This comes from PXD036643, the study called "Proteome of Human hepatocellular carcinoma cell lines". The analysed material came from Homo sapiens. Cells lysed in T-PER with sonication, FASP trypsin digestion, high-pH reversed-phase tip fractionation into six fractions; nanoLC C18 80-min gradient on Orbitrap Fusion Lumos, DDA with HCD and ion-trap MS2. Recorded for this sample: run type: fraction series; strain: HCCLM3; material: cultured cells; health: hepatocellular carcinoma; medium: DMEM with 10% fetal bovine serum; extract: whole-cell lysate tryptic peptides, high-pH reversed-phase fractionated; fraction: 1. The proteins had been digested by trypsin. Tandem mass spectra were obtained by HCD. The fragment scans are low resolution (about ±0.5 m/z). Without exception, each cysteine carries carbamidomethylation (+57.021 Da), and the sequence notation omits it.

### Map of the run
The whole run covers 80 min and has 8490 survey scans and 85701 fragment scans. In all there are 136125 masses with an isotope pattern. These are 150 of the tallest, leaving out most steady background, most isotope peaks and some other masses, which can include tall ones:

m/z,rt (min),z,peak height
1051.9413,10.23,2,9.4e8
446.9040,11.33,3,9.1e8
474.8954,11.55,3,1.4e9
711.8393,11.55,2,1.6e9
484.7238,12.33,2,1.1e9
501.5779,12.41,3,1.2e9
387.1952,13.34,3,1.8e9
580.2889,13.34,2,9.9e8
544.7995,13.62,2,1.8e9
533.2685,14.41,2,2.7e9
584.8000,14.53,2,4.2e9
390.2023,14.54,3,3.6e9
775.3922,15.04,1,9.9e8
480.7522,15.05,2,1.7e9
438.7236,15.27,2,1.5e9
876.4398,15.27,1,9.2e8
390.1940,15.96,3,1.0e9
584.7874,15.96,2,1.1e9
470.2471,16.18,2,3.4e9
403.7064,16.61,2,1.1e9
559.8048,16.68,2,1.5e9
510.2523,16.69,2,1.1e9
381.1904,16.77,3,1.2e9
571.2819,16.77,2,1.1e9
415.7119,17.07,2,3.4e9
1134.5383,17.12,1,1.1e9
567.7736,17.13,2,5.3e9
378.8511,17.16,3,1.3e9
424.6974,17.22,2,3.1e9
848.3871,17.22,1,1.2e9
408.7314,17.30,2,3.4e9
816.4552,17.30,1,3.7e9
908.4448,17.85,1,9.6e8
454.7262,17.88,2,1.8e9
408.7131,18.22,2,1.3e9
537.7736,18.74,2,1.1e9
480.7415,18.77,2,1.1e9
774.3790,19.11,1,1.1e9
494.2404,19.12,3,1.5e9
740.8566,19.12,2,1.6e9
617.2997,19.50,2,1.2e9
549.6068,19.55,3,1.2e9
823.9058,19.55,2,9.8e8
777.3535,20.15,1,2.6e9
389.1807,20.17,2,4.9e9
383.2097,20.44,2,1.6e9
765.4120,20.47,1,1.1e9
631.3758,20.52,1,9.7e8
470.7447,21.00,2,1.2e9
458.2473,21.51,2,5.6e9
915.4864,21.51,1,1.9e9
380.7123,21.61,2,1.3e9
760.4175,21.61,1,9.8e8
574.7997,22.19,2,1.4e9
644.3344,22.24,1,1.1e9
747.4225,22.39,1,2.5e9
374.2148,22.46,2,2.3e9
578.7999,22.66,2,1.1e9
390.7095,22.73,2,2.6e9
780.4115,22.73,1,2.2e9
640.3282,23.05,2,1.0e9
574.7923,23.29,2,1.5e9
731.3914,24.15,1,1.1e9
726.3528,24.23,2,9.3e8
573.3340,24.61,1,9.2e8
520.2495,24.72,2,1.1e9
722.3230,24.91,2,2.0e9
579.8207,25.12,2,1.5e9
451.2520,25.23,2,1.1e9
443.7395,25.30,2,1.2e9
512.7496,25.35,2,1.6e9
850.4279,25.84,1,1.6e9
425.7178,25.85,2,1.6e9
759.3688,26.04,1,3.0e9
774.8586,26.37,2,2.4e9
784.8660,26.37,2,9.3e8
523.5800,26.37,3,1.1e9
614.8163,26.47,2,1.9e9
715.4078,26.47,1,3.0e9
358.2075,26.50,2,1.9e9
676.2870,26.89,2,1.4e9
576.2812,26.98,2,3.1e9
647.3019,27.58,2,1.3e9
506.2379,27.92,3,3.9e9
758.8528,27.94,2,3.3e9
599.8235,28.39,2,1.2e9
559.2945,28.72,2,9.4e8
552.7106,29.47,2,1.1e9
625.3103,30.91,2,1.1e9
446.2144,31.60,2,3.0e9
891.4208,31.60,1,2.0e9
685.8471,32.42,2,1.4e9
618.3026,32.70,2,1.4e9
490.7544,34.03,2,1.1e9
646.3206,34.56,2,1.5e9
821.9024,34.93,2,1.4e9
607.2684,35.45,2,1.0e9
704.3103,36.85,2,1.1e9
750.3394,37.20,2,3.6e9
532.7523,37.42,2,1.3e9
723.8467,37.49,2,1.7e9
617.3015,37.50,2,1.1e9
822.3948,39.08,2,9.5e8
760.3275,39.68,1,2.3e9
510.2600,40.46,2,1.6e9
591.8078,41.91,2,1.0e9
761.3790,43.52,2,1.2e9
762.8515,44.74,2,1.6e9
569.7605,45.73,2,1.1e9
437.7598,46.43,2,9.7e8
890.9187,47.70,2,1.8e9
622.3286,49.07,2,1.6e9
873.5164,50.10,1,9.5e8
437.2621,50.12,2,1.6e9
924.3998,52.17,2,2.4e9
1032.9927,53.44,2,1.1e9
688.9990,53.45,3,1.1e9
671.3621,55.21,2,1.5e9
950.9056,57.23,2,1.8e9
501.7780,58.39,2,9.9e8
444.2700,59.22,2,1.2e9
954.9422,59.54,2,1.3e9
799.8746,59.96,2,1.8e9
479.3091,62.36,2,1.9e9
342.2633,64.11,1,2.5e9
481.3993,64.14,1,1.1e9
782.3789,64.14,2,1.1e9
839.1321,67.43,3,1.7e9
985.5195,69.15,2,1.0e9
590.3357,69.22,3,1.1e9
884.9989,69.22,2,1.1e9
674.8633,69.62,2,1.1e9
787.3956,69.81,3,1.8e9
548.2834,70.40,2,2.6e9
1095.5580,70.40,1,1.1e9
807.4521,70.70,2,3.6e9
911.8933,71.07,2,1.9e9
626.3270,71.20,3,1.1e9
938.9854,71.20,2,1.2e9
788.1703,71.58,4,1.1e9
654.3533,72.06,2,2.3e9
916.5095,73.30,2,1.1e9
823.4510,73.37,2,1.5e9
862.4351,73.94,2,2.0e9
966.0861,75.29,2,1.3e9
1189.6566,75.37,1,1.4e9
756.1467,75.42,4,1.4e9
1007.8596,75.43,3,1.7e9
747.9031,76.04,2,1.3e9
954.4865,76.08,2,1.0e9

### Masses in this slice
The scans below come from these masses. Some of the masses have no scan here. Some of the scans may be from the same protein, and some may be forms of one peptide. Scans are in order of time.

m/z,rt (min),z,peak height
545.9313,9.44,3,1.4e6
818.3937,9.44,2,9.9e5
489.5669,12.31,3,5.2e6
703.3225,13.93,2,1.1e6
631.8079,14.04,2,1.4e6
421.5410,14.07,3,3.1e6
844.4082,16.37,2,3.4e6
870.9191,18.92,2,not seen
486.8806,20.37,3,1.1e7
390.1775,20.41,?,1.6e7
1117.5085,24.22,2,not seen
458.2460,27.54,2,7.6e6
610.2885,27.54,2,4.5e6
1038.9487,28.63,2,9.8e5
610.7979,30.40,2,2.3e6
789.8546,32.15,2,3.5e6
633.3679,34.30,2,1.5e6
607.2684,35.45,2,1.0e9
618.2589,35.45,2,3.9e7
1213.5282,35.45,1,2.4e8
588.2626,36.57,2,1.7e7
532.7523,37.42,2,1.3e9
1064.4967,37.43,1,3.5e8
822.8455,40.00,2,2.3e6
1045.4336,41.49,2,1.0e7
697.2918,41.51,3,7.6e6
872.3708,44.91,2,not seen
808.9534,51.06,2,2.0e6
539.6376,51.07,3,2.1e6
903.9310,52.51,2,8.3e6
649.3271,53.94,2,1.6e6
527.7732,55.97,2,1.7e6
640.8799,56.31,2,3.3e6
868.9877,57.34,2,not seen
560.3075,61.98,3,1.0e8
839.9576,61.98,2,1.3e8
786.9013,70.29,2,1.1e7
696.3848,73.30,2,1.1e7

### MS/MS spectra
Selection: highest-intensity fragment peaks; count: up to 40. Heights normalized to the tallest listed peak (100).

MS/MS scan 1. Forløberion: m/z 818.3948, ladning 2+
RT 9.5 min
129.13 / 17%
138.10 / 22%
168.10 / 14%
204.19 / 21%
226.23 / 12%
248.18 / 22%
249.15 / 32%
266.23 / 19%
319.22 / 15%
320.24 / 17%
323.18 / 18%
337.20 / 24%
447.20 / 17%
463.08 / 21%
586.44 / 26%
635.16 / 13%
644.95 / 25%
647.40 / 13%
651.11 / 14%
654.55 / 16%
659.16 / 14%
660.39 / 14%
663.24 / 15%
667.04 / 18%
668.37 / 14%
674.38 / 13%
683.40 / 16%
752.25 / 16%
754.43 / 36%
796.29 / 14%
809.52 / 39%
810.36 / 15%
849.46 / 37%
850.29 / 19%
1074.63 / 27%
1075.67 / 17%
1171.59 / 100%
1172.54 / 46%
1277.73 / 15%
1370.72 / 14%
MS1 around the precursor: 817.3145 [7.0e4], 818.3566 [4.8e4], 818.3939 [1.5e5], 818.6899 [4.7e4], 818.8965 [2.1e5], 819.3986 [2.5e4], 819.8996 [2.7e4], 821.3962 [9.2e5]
Peaks accounted for: 463.08 is y5, 752.25 is y8, 849.46 is y9, 1074.63 is y11, 1171.59 is y12, 586.44 is y12²⁺, 1370.72 is y14, 754.43 is y15²⁺, 266.23 is b2, 337.20 is b3, 659.16 is b6, 674.38 is b13²⁺, 647.40 is y7-H2O, 248.18 is b2-H2O, 249.15 is b2-NH3, 319.22 is b3-H2O, 320.24 is b3-NH3, 447.20 is b4-H2O, 809.52 is p-H2O²⁺, 850.29 is y9+i, 1075.67 is y11+i, 1172.54 is y12+i
ID: QHAQPPKPSSDSSGGR - high

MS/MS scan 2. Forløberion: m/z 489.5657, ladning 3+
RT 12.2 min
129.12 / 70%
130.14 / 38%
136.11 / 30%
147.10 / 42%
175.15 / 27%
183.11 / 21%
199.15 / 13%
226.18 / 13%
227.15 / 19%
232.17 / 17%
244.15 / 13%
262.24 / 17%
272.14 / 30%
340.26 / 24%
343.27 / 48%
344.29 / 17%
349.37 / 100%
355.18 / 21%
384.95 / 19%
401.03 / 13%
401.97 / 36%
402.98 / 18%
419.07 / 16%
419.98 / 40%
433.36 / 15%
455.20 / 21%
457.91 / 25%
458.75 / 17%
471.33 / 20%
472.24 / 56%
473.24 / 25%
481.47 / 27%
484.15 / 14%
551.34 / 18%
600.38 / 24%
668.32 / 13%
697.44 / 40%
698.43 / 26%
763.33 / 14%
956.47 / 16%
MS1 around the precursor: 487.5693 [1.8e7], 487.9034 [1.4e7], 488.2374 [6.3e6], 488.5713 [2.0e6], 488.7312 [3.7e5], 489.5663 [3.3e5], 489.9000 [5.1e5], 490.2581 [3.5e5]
Peaks accounted for: 147.10 is y1, 551.34 is y5, 600.38 is b6, 129.12 is y1-H2O, 349.37 is b7-H2O²⁺
ID: EEAGGRDGGSSLGFK - low

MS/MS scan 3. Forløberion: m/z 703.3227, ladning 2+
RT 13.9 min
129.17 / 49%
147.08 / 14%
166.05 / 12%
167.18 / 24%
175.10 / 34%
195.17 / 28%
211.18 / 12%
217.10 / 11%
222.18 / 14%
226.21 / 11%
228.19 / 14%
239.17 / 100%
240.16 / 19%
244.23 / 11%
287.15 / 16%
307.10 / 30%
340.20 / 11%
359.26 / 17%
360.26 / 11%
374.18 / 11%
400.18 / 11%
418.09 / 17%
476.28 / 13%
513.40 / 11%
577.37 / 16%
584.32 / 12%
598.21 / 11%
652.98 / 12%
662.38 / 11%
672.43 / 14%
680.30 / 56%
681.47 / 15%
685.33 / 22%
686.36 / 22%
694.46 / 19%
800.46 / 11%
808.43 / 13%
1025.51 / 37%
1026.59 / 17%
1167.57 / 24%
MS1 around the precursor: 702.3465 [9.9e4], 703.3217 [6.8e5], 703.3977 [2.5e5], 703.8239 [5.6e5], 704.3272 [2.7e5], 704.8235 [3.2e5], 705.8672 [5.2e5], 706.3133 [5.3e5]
Peaks accounted for: 147.08 is y1, 307.10 is y2, 680.30 is y5, 808.43 is y6, 1167.57 is y9, 584.32 is y9²⁺, 652.98 is y10²⁺, 239.17 is b2, 340.20 is b3, 598.21 is b5, 129.17 is y1-H2O, 418.09 is y3-H2O, 662.38 is y5-H2O, 211.18 is a2, 694.46 is p-H2O²⁺, 681.47 is y5+i
ID: THTEEKPFECK - high

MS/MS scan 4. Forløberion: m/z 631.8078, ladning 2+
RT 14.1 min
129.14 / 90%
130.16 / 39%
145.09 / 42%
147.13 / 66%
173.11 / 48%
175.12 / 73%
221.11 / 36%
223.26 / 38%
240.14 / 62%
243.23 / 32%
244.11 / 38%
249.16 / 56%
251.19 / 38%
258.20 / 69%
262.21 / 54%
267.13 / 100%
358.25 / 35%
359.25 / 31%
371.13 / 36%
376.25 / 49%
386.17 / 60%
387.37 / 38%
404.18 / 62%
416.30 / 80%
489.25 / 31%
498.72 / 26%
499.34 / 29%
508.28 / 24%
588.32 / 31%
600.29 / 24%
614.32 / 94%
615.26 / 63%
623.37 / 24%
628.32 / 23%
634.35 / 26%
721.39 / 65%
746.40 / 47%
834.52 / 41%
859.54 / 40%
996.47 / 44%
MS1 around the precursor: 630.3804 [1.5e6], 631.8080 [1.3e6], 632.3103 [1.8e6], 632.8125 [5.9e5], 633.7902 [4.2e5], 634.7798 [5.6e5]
Peaks accounted for: 147.13 is y1, 262.21 is y2, 489.25 is y4, 746.40 is y6, 859.54 is y7, 996.47 is y8, 498.72 is y8²⁺, 267.13 is b2, 404.18 is b3, 129.14 is y1-H2O, 600.29 is y5-NH3, 249.16 is b2-H2O, 386.17 is b3-H2O, 499.34 is b4-H2O, 628.32 is b5-H2O, 376.25 is y3 or a3
ID: EHHIEQLNDK - high

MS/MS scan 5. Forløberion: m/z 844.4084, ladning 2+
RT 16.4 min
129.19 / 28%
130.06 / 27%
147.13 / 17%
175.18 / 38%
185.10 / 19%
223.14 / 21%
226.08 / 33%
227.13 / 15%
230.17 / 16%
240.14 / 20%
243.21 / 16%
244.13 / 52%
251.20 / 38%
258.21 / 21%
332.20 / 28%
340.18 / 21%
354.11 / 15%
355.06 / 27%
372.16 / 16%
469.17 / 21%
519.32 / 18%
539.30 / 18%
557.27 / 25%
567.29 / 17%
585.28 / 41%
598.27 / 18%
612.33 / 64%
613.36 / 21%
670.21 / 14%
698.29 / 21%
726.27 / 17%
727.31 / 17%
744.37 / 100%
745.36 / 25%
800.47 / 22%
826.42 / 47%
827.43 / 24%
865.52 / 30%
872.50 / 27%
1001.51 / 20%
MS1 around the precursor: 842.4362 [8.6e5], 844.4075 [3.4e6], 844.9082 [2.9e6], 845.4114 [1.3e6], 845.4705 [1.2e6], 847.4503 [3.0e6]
Peaks accounted for: 147.13 is y1, 519.32 is y4, 744.37 is y6, 872.50 is y7, 1001.51 is y8, 585.28 is b10²⁺, 129.19 is y1-H2O, 258.21 is y2-H2O, 726.27 is y6-H2O, 185.10 is b2-H2O, 557.27 is b5-NH3, 670.21 is b6-NH3, 175.18 is a2, 745.36 is y6+i
ID: TTQDQLEKPQNEEK - fairly high

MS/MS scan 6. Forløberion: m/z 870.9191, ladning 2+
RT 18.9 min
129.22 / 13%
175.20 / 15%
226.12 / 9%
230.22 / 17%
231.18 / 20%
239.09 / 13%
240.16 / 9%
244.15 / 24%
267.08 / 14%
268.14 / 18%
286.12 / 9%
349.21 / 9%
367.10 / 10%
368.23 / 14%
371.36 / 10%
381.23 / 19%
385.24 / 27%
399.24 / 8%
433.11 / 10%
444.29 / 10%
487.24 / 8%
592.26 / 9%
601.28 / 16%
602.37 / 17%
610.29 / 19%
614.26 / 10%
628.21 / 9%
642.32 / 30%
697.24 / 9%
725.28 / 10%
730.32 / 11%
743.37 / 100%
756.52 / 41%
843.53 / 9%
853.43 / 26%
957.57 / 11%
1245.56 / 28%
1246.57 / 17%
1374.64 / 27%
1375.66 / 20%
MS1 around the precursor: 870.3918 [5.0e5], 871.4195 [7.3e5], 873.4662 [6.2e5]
Peaks accounted for: 175.20 is y1, 385.24 is y3, 601.28 is y5, 730.32 is y6, 843.53 is y7, 957.57 is y8, 1245.56 is y10, 1374.64 is y11, 756.52 is y12²⁺, 230.22 is b2, 367.10 is b3, 368.23 is y3-NH3, 349.21 is b3-H2O, 628.21 is a5, 614.26 is b10²⁺ or y10-H2O²⁺, 1246.57 is y10+i, 1375.66 is y11+i
ID: TKHECQNLESEPIR - high

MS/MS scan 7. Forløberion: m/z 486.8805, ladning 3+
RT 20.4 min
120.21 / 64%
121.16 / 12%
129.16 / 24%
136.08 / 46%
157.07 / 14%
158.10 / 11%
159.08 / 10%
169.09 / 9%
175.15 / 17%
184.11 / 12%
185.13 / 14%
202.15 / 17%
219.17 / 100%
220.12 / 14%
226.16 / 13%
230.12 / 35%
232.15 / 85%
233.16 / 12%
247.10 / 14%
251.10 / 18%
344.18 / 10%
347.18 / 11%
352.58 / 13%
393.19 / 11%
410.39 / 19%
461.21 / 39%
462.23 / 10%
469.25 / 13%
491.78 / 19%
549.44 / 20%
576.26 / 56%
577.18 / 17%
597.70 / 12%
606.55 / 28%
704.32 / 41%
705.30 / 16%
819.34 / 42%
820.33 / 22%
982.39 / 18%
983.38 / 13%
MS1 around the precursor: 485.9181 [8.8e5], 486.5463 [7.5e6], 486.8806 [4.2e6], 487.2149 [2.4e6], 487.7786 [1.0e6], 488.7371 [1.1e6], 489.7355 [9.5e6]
Peaks accounted for: no assignments
ID: unidentified

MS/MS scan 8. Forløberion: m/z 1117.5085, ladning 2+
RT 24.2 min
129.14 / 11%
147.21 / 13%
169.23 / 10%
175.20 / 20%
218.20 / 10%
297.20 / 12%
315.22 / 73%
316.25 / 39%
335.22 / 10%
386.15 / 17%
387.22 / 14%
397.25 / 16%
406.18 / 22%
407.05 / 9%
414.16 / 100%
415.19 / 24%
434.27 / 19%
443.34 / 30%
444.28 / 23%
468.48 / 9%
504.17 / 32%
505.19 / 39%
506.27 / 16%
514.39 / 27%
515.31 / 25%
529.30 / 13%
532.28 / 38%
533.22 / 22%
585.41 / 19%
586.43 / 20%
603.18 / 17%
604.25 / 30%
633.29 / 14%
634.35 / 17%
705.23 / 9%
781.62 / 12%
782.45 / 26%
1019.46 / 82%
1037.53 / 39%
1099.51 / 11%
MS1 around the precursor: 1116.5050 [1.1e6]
Peaks accounted for: 175.20 is y1, 414.16 is y4, 529.30 is y5, 397.25 is y4-NH3, 434.27 is a5, 415.19 is y4+i
ID: MATTGTPTADRGDAAATDDPAAR selected as M+1 - low

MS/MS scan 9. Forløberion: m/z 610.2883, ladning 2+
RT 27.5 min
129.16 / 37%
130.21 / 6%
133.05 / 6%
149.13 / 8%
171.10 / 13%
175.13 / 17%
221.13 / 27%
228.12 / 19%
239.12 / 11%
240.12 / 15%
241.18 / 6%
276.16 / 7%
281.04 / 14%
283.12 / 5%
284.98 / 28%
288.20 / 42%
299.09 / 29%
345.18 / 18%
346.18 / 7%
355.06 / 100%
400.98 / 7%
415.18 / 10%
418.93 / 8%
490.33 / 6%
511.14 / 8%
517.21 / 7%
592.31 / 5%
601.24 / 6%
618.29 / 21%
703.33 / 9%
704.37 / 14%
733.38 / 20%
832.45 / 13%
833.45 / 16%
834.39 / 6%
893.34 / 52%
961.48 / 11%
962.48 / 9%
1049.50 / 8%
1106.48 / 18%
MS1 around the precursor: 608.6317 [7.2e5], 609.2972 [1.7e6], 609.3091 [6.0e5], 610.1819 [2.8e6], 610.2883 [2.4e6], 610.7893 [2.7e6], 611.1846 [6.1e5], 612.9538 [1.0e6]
Peaks accounted for: 175.13 is y1, 288.20 is y2, 490.33 is y4, 618.29 is y5, 733.38 is y6, 893.34 is y7, 1049.50 is y9, 1106.48 is y10, 171.10 is b2, 228.12 is b3
ID: LGGVCDQSDIR - high

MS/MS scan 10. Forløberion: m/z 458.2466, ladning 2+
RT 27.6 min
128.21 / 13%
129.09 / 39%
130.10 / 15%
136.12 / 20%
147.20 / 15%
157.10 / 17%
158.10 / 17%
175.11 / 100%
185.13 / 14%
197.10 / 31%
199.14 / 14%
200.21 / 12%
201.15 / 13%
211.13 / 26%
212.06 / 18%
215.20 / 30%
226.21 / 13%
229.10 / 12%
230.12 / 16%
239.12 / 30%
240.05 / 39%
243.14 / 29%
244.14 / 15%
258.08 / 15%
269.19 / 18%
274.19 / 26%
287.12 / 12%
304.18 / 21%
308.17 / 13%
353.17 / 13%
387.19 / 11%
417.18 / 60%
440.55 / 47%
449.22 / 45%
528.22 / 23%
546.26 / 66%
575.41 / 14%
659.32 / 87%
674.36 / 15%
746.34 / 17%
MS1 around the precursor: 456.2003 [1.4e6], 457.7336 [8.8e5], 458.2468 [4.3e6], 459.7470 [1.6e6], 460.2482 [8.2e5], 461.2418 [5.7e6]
Peaks accounted for: 175.11 is y1, 304.18 is y2, 417.18 is y3, 546.26 is y4, 659.32 is y5, 157.10 is y1-H2O, 287.12 is y2-NH3, 528.22 is y4-H2O, 239.12 is b2-H2O, 240.05 is b2-NH3, 353.17 is b3-NH3, 229.10 is a2, 449.22 is p-H2O²⁺
ID: QQLELER - medium; QQIEIER - very low
The I/L forms fit the peaks equally well.

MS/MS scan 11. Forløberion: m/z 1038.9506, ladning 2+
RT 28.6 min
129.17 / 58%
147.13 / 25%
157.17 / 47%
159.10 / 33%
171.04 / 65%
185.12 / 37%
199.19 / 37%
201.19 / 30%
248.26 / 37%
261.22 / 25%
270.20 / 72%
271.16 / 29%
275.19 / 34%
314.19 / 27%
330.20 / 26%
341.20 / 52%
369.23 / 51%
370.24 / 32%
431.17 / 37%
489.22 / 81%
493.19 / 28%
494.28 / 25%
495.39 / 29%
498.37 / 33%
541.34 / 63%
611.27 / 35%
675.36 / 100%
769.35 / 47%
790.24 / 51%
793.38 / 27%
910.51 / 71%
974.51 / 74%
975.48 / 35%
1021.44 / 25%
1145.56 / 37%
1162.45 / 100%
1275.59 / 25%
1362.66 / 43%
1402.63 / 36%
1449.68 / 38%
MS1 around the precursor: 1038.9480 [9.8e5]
Peaks accounted for: 489.22 is y4, 675.36 is y6, 790.24 is y7, 1162.45 is y10, 1275.59 is y11, 1362.66 is y12, 1449.68 is y13, 159.10 is b2, 541.34 is b6, 1402.63 is b14, 157.17 is y1-H2O
ID: SATPSPSSSINEEDADEANR - fairly high

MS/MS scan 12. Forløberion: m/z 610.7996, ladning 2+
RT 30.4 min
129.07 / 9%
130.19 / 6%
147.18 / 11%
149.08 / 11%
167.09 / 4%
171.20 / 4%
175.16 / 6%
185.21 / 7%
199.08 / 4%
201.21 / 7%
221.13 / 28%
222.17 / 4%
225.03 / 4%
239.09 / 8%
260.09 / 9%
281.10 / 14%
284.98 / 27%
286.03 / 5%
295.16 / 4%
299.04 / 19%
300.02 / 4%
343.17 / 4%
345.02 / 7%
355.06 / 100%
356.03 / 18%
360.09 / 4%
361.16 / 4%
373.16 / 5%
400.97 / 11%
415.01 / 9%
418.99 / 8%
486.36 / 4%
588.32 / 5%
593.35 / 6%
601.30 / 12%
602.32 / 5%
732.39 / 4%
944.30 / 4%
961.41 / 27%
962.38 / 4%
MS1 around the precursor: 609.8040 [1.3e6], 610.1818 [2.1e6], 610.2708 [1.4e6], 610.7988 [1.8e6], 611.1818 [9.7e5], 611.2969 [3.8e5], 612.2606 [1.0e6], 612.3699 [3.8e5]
Peaks accounted for: 147.18 is y1, 260.09 is y2, 373.16 is b3, 486.36 is b4, 601.30 is b5, 732.39 is b6, 961.41 is b8, 355.06 is b3-H2O, 944.30 is b8-NH3, 129.07 is a1 or y1-H2O, 356.03 is b3-H2O+i, 962.38 is b8+i
ID: RSEIDMNDIK - high

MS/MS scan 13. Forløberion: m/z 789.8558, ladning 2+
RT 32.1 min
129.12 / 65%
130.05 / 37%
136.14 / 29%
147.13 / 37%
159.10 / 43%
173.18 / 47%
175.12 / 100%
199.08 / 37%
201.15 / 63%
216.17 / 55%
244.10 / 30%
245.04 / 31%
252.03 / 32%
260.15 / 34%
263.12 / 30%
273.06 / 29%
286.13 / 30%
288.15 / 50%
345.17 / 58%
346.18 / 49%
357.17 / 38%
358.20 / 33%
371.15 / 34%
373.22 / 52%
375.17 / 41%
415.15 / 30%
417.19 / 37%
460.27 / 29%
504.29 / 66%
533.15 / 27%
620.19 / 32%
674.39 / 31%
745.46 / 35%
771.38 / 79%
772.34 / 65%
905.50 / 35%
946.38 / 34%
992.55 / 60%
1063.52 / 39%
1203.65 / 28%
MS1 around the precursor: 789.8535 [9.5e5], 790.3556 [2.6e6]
Peaks accounted for: 147.13 is y1, 260.15 is y2, 373.22 is y3, 745.46 is y6, 905.50 is y7, 992.55 is y8, 1063.52 is y9, 216.17 is b2, 273.06 is b3, 674.39 is b7, 129.12 is y1-H2O, 199.08 is b2-NH3, 371.15 is b4-NH3, 245.04 is a3
ID: TNGDQASCENELLK - high

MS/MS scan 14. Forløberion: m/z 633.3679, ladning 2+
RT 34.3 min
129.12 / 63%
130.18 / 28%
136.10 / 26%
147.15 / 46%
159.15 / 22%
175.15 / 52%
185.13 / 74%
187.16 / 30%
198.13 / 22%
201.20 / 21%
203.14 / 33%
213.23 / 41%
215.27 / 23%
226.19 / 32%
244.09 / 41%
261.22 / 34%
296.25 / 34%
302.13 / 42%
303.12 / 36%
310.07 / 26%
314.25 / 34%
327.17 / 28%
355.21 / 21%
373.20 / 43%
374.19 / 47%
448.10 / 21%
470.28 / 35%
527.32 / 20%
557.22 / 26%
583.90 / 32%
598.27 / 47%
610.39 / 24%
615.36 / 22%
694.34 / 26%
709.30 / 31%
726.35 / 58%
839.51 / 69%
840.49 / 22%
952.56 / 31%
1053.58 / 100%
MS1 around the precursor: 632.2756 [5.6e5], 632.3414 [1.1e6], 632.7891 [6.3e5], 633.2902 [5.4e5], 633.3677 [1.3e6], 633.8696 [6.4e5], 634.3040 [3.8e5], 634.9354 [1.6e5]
Peaks accounted for: 175.15 is y1, 470.28 is y4, 598.27 is y5, 726.35 is y6, 839.51 is y7, 952.56 is y8, 1053.58 is y9, 527.32 is y9²⁺, 213.23 is b2, 314.25 is b3, 296.25 is b3-H2O, 185.13 is a2, 840.49 is y7+i
ID: IVTLLQQHTGR - high

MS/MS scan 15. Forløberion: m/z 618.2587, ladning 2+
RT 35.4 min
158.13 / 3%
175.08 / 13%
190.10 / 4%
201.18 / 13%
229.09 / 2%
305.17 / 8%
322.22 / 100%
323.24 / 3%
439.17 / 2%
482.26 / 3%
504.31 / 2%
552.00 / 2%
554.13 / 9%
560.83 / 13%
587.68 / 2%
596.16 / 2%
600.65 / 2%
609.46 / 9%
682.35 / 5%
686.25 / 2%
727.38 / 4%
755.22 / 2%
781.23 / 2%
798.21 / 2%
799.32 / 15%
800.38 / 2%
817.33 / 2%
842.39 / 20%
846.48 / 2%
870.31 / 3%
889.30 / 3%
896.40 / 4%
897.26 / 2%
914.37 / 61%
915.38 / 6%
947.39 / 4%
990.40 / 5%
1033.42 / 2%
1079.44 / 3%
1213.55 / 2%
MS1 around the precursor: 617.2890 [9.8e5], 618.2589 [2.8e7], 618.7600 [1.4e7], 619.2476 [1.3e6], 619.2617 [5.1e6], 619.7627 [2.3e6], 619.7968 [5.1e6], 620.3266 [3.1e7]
Peaks accounted for: no assignments
ID: no peptide assigned

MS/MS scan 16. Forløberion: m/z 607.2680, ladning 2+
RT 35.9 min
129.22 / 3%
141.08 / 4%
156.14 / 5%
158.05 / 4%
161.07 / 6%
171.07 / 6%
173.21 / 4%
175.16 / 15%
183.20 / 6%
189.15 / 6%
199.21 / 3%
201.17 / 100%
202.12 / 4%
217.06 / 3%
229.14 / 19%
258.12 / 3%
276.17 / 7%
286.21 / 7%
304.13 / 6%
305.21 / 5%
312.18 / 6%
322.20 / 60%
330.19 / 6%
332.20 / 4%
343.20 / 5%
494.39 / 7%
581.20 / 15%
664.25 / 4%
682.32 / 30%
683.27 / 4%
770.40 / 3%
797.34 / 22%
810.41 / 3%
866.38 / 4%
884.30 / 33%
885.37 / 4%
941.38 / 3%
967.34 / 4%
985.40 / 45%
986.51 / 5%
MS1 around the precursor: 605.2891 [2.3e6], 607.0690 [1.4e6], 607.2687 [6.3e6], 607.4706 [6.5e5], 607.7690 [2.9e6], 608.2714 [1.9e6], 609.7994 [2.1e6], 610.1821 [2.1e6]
Peaks accounted for: 175.16 is y1, 322.20 is y2, 494.39 is y4, 581.20 is y5, 682.32 is y6, 797.34 is y7, 884.30 is y8, 985.40 is y9, 229.14 is b2, 330.19 is b3, 158.05 is y1-NH3, 304.13 is y2-H2O, 664.25 is y6-H2O, 866.38 is y8-H2O, 967.34 is y9-H2O, 312.18 is b3-H2O, 201.17 is a2, 683.27 is y6+i, 885.37 is y8+i, 986.51 is y9+i
ID: DITSDTSGDFR - high

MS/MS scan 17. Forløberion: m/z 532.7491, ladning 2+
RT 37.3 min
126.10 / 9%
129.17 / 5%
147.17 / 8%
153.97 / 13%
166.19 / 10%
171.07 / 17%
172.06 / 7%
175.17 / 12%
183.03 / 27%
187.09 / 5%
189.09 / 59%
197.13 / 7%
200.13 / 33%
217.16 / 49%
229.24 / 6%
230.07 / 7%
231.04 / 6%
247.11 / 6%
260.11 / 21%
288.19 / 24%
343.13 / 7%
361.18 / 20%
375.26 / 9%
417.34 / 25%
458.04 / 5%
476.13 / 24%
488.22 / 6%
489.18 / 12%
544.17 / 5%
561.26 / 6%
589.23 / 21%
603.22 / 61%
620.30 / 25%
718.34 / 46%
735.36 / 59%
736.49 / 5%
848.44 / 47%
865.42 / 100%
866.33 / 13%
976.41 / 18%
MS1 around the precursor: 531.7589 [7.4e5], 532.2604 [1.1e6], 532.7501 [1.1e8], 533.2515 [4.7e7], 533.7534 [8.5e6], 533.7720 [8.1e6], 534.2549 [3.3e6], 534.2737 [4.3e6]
Relative to scan 12, the neutral mass is about 156.10 Da lighter. Recurring here: scan 12's y1 and y2. Moved by the same mass: scan 12's b3 to 217.16 (b2 here).
Peaks accounted for: 147.17 is y1, 260.11 is y2, 375.26 is y3, 620.30 is y5, 735.36 is y6, 848.44 is y7, 217.16 is b2, 129.17 is y1-H2O, 718.34 is y6-NH3, 189.09 is a2, 489.18 is y4 or y8²⁺, 736.49 is y6+i
ID: SEIDMNDIK - high

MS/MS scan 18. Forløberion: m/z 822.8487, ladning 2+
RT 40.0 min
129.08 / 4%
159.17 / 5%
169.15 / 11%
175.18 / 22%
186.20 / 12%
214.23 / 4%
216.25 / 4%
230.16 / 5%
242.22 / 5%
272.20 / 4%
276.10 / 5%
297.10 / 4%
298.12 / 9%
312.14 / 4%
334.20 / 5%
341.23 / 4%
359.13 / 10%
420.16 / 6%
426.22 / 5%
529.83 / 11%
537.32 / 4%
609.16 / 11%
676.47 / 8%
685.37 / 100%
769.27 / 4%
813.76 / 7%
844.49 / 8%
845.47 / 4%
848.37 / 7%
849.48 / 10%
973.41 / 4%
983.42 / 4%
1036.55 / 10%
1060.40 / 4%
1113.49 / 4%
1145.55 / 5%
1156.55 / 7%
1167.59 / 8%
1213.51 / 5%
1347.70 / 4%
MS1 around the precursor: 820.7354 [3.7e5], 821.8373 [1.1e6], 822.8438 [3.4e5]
Peaks accounted for: 175.18 is y1, 359.13 is y3, 1036.55 is y9, 1347.70 is y12, 298.12 is b2, 609.16 is b5, 973.41 is b8, 1060.40 is b9, 341.23 is y3-H2O
ID: CDPVDYSNSPEALR and a sodium ion in place of a proton (+21.982 Da), position not fixed by the fragments - low

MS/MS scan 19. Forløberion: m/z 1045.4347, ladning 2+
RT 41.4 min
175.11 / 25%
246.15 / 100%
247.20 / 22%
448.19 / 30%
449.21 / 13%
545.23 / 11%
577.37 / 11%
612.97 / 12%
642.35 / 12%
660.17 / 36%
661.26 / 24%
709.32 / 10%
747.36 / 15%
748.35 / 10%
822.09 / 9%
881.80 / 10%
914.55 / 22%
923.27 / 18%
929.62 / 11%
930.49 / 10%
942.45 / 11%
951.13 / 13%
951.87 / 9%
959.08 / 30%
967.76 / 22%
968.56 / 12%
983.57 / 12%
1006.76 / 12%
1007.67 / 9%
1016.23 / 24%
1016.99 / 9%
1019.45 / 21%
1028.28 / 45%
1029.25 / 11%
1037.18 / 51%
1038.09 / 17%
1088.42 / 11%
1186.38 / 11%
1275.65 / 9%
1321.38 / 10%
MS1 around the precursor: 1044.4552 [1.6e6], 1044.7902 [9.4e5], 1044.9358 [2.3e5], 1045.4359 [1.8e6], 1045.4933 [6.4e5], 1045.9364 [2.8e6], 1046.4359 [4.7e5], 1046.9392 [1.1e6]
Peaks accounted for: 175.11 is y1, 246.15 is y2, 448.19 is y4, 747.36 is y7, 881.80 is y16²⁺, 545.23 is b5, 660.17 is b6, 642.35 is y12²⁺ or b6-H2O
ID: GDRSEDFGVNEDLADSDAR + a sodium ion in place of a proton (+21.982 Da) (site open) - fairly high

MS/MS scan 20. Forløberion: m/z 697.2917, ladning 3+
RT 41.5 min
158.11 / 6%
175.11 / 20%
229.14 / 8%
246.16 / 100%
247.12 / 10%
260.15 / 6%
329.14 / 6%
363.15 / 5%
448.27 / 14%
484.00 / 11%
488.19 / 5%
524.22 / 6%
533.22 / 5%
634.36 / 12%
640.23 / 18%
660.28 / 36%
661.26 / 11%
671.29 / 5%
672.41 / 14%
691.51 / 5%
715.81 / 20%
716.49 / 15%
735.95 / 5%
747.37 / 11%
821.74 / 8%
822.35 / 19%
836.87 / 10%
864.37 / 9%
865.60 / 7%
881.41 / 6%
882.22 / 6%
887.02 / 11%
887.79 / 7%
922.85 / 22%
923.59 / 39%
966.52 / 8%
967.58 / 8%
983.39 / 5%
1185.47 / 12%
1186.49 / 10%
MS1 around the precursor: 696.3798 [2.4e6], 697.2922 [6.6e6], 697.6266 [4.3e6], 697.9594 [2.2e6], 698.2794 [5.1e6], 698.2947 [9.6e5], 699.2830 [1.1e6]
The same neutral mass as scan 19, in a different charge state and at about the same time. A modification may sit on another residue here, which would move the fragments between the two sites. Recurring here: scan 19's b6, y1, y2, y4, y7 and y16²⁺.
Peaks accounted for: 175.11 is y1, 246.16 is y2, 448.27 is y4, 634.36 is y6, 747.37 is y7, 715.81 is y13²⁺, 881.41 is y16²⁺, 640.23 is y17³⁺, 329.14 is b3, 660.28 is b6, 864.37 is b8, 672.41 is b12²⁺, 821.74 is b15²⁺, 922.85 is b17²⁺, 158.11 is y1-NH3, 229.14 is y2-NH3, 691.51 is p-H2O³⁺, 661.26 is b6+i
ID: GDRSEDFGVNEDLADSDAR with a sodium ion in place of a proton (+21.982 Da); the site is not settled - fairly high

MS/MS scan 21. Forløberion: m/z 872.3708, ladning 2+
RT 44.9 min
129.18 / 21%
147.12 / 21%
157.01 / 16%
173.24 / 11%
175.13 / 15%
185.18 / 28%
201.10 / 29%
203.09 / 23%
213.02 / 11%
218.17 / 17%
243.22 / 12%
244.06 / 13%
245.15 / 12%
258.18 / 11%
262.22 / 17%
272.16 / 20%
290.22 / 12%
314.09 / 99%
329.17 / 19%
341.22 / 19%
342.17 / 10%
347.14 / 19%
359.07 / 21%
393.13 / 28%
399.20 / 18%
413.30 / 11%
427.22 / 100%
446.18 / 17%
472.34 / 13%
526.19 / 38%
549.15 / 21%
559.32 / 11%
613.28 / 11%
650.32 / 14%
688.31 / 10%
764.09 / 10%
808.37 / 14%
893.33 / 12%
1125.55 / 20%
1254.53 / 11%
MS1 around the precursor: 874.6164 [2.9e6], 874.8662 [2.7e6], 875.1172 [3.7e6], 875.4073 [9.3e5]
Peaks accounted for: 147.12 is y1, 262.22 is y2, 393.13 is y3, 549.15 is y5, 650.32 is y6, 893.33 is y8, 1125.55 is y10, 1254.53 is y11, 203.09 is b2, 290.22 is b3, 129.18 is y1-H2O, 244.06 is y2-H2O, 185.18 is b2-H2O, 272.16 is b3-H2O, 359.07 is b4-H2O, 472.34 is b5-H2O, 175.13 is a2
ID: SDSSLETMENTGVMDK - high

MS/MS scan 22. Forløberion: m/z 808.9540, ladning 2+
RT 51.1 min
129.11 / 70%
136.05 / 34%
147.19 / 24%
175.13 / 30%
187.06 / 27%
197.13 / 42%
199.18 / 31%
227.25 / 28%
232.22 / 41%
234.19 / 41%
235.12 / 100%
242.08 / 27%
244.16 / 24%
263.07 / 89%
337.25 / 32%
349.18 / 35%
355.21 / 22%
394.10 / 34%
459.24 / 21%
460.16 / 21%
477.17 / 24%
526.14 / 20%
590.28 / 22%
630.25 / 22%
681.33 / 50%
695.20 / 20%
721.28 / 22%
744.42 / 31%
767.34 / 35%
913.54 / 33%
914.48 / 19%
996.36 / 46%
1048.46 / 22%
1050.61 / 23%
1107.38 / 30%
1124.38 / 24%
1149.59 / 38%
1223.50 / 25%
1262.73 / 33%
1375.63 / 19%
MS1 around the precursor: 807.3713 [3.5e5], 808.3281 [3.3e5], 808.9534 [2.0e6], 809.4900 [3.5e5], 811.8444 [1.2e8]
Peaks accounted for: 147.19 is y1, 234.19 is y2, 349.18 is y3, 477.17 is y4, 590.28 is y5, 721.28 is y6, 1048.46 is y9, 1149.59 is y10, 1262.73 is y11, 1375.63 is y12, 242.08 is b2, 355.21 is b3, 129.11 is y1-H2O, 459.24 is y4-H2O, 337.25 is b3-H2O
ID: KLLLTAQQMLQDSK - high

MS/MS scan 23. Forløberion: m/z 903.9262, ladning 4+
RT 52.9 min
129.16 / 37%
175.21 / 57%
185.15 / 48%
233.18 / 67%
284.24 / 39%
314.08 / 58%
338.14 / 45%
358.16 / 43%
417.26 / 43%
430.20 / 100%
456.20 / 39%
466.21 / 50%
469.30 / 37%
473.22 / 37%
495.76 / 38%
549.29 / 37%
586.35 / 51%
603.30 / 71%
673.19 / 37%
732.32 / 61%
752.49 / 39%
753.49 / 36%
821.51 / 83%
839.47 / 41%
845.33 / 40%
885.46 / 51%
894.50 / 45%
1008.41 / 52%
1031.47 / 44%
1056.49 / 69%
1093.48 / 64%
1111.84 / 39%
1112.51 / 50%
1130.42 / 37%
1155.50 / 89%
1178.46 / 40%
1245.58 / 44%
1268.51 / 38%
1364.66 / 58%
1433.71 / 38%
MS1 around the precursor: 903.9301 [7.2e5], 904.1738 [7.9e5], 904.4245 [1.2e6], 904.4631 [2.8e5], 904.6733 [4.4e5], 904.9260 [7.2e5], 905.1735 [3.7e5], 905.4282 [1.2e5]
Peaks accounted for: 175.21 is y1, 338.14 is y2, 466.21 is y3, 1130.42 is b21²⁺
ID: YSFM[Oxidation]GGGLFCAWVGTILLVVAM[Oxidation]ATDHWMQYR - very low; YSFMGGGLFCAWVGTILLVVAM[Oxidation]ATDHWM[Oxidation]QYR - very low; YSFM[Oxidation]GGGLFCAWVGTILLVVAMATDHWM[Oxidation]QYR - very low
The peaks do not settle the modification site.

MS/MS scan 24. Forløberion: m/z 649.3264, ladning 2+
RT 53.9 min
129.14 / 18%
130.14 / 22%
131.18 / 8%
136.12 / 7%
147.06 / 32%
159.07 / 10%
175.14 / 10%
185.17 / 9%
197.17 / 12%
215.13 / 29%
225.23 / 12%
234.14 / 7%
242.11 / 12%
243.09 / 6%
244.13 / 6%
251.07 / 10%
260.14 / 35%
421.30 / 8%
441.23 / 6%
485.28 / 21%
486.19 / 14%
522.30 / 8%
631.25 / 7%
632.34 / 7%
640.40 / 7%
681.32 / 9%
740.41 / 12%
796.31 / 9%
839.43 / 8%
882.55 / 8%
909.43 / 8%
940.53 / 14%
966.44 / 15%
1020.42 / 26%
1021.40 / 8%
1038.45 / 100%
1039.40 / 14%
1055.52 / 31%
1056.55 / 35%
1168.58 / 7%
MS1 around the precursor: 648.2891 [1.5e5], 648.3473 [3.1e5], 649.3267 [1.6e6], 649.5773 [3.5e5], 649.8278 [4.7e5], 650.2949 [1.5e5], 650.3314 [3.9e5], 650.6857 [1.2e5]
Peaks accounted for: no assignments
ID: unassigned

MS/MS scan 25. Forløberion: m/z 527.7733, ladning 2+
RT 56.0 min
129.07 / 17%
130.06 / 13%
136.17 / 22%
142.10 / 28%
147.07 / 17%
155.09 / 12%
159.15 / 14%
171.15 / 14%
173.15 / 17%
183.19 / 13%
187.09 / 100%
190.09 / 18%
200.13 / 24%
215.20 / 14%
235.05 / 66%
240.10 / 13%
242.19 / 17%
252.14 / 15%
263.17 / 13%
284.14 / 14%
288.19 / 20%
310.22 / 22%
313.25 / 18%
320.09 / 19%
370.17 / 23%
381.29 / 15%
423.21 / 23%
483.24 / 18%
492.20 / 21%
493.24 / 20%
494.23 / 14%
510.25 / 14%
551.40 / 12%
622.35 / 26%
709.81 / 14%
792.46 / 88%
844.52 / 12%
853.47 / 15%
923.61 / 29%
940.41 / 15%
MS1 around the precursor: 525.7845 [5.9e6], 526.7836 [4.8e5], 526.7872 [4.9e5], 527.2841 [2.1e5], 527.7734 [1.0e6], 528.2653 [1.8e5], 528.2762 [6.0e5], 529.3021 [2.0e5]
Peaks accounted for: 147.07 is y1, 310.22 is y2, 423.21 is y3, 551.40 is y4, 622.35 is y5, 792.46 is y7, 923.61 is y8, 263.17 is b2, 320.09 is b3, 129.07 is y1-H2O, 235.05 is a2, 136.17 is immonium Y
ID: MMGLAQLYK - medium; MMGLAQIYK - very low
The I/L forms fit the peaks equally well.

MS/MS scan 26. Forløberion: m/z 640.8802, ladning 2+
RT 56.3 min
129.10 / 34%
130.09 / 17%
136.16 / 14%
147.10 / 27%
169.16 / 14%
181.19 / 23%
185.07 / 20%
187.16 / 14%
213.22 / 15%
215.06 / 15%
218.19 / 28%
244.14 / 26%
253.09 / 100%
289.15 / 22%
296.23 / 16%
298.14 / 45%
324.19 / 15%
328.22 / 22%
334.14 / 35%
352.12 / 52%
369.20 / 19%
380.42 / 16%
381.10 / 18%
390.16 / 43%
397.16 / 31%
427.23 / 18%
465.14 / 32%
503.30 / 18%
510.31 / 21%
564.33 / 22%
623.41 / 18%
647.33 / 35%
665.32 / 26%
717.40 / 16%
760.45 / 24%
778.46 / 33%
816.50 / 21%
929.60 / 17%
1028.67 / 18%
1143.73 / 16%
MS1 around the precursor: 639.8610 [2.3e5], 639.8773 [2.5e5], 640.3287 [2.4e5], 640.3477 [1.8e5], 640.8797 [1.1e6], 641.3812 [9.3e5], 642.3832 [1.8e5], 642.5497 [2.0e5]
Peaks accounted for: 147.10 is y1, 218.19 is y2, 289.15 is y3, 390.16 is y4, 503.30 is y5, 717.40 is y7, 816.50 is y8, 929.60 is y9, 1028.67 is y10, 1143.73 is y11, 253.09 is b2, 352.12 is b3, 465.14 is b4, 564.33 is b5, 665.32 is b6, 778.46 is b7, 129.10 is y1-H2O, 334.14 is b3-H2O, 647.33 is b6-H2O, 760.45 is b7-H2O, 324.19 is a3
ID: HDVIVTIITAAK - high

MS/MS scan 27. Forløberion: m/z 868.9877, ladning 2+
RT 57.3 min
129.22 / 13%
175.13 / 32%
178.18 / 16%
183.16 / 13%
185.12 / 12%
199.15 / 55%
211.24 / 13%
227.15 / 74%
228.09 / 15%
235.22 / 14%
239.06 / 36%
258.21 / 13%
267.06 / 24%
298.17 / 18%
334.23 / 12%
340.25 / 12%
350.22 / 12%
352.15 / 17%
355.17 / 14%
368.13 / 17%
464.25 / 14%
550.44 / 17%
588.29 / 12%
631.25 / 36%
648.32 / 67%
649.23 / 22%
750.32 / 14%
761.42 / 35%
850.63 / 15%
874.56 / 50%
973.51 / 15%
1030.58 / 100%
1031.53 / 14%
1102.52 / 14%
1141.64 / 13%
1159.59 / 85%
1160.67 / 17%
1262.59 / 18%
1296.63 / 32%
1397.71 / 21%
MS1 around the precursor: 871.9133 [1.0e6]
Peaks accounted for: 175.13 is y1, 648.32 is y6, 761.42 is y7, 874.56 is y8, 973.51 is y9, 1030.58 is y10, 1159.59 is y11, 1296.63 is y12, 1397.71 is y13, 227.15 is b2, 340.25 is b3, 631.25 is y6-NH3, 1141.64 is y11-H2O, 199.15 is a2, 550.44 is a5, 649.23 is y6+i, 1031.53 is y10+i, 1160.67 is y11+i
ID: LLLTHEGVLLPGSTMR - high

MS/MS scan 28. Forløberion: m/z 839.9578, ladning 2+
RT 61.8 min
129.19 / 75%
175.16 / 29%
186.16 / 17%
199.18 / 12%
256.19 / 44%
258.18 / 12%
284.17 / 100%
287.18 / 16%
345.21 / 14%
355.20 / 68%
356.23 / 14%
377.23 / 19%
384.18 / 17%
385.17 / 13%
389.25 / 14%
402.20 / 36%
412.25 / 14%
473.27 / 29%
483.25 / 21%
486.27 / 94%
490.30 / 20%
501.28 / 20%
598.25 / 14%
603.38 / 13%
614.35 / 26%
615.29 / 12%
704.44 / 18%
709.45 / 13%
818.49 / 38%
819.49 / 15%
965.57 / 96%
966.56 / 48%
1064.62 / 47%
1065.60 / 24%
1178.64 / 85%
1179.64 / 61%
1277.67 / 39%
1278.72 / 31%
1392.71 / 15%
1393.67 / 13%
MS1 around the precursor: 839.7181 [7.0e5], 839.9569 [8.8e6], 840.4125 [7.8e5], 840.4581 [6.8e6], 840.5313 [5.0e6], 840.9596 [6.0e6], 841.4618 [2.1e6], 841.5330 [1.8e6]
Peaks accounted for: 175.16 is y1, 377.23 is y3, 490.30 is y4, 603.38 is y5, 704.44 is y6, 818.49 is y7, 965.57 is y8, 1064.62 is y9, 1178.64 is y10, 1277.67 is y11, 1392.71 is y12, 186.16 is b2, 287.18 is b3, 402.20 is b4, 501.28 is b5, 615.29 is b6, 258.18 is y2-H2O, 384.18 is b4-H2O, 483.25 is b5-H2O, 598.25 is b6-NH3, 473.27 is a5 or y4-NH3, 819.49 is y7+i, 966.56 is y8+i, 1065.60 is y9+i, 1179.64 is y10+i, 1278.72 is y11+i, 1393.67 is y12+i
ID: KGTDVNVFNTILTTR - high

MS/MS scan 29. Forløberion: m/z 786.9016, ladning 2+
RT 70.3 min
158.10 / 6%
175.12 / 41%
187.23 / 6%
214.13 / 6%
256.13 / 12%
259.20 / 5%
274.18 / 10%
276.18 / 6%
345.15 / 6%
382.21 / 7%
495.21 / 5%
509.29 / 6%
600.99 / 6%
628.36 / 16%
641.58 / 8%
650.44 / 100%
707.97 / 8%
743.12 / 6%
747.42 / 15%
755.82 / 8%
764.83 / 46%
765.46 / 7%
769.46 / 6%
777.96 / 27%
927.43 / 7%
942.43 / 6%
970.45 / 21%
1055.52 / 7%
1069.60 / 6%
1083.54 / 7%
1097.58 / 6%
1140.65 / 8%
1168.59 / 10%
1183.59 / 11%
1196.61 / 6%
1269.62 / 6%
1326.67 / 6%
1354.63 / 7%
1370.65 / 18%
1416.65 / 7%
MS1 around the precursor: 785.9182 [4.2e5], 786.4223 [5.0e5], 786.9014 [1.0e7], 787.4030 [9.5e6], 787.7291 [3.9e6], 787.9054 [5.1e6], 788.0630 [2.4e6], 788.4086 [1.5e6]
Peaks accounted for: no assignments
ID: not identified

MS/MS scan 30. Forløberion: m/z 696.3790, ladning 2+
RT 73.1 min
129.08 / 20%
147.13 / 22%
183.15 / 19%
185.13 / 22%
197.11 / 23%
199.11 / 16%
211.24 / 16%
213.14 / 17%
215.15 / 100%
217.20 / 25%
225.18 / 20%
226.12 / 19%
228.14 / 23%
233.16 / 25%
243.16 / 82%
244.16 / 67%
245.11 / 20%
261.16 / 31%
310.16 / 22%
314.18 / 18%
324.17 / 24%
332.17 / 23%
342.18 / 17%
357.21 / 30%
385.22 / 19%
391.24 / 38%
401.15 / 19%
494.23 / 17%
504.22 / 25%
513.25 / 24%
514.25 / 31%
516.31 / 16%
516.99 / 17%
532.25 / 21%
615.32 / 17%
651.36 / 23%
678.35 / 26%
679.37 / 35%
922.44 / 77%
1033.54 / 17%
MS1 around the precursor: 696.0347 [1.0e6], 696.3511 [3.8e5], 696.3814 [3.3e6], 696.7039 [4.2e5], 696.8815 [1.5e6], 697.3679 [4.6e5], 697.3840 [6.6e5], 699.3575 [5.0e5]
Peaks accounted for: 147.13 is y1, 391.24 is y3, 504.22 is y4, 678.35 is y6, 922.44 is y8, 243.16 is b2, 342.18 is b3, 129.08 is y1-H2O, 1033.54 is y9-NH3, 225.18 is b2-H2O, 324.17 is b3-H2O, 215.15 is a2, 314.18 is a3
ID: ELVQPFSSLFPK - high

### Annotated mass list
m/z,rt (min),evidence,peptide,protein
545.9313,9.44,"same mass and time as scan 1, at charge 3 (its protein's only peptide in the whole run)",QHAQPPKPSSDSSGGR,TBCK (rests on one peptide)
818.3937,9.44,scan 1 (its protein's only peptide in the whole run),QHAQPPKPSSDSSGGR,TBCK (rests on one peptide)
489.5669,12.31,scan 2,EEAGGRDGGSSLGFK (only a guess),"INSR, if the peptide is right"
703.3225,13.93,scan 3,THTEEKPFECK,ZNF121
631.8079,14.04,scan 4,EHHIEQLNDK,CENPF
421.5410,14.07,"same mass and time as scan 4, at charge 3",EHHIEQLNDK,CENPF
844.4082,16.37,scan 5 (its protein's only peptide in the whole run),TTQDQLEKPQNEEK,PKIB (rests on one peptide)
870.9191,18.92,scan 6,TKHECQNLESEPIR,CENPF
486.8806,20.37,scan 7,unknown,-
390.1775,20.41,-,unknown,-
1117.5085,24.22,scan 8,MATTGTPTADRGDAAATDDPAAR selected as M+1 (uncertain),"DPP9, if the peptide is right"
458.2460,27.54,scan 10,QQLELER (I or L uncertain),PKN1 (or a close relative)
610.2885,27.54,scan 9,LGGVCDQSDIR,LONP2
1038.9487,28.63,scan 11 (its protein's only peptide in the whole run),SATPSPSSSINEEDADEANR,TOX3 (rests on one peptide)
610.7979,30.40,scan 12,RSEIDMNDIK,ANXA1
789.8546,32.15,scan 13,TNGDQASCENELLK,INSR
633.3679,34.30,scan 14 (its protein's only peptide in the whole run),IVTLLQQHTGR,ATP9B (rests on one peptide)
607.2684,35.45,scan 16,DITSDTSGDFR,ANXA1
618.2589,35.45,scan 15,unknown,-
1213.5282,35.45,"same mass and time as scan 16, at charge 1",DITSDTSGDFR,ANXA1
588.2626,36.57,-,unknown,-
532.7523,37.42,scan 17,SEIDMNDIK,ANXA1
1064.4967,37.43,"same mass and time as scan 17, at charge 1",SEIDMNDIK,ANXA1
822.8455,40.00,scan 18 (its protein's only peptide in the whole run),"CDPVDYSNSPEALR plus a sodium ion in place of a proton (+21.982 Da), site not determined (only a guess)","ELOVL1, if the peptide is right (rests on one peptide)"
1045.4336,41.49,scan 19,GDRSEDFGVNEDLADSDAR + a sodium ion in place of a proton (+21.982 Da) (site open),ANXA1
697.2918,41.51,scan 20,GDRSEDFGVNEDLADSDAR + a sodium ion in place of a proton (+21.982 Da) (site open),ANXA1
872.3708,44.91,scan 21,SDSSLETMENTGVMDK,INPP5F
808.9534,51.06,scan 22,KLLLTAQQMLQDSK,PKN1
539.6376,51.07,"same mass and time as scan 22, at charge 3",KLLLTAQQMLQDSK,PKN1
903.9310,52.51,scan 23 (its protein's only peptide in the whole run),YSFM[Oxidation]GGGLFCAWVGTILLVVAM[Oxidation]ATDHWMQYR (only a guess),"LIM2, if the peptide is right (rests on one peptide)"
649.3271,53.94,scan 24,unknown,-
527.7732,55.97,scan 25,MMGLAQLYK (I or L uncertain),PDS5A (or a close relative)
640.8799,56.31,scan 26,HDVIVTIITAAK,PDS5A
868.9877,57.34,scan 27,LLLTHEGVLLPGSTMR,LONP2
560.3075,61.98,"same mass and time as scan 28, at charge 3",KGTDVNVFNTILTTR,ANXA1
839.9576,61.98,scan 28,KGTDVNVFNTILTTR,ANXA1
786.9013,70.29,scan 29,unknown,-
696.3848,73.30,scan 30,ELVQPFSSLFPK,DPP9

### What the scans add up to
- Scans 4 and 6: 2 peptides of Centromere protein F (CENPF, P49454). These scans cover residues 578-587 and 1162-1175 of its 3114 residues.
- Scans 9 and 27: 2 peptides of Lon protease homolog 2, peroxisomal (LONP2, Q86WA8). These scans cover residues 15-30 and 401-411 of its 852 residues.
- Scans 10 and 22: 2 peptides of Serine/threonine-protein kinase N1 (PKN1, Q16512). These scans cover residues 33-39 and 161-174 of its 942 residues. 1 of the peptides could also come from a close relative.
- Scans 12, 16, 17, 19, 20 and 28: 5 peptides of Annexin A1 (ANXA1, P04083). These scans cover residues 167-177, 186-204, 214-228 and 303-312 of its 346 residues.
- Scans 25 and 26: 2 peptides of Sister chromatid cohesion protein PDS5 homolog A (PDS5A, Q29RF7). These scans cover residues 378-389 and 419-427 of its 1337 residues. 1 of the peptides could also come from a close relative.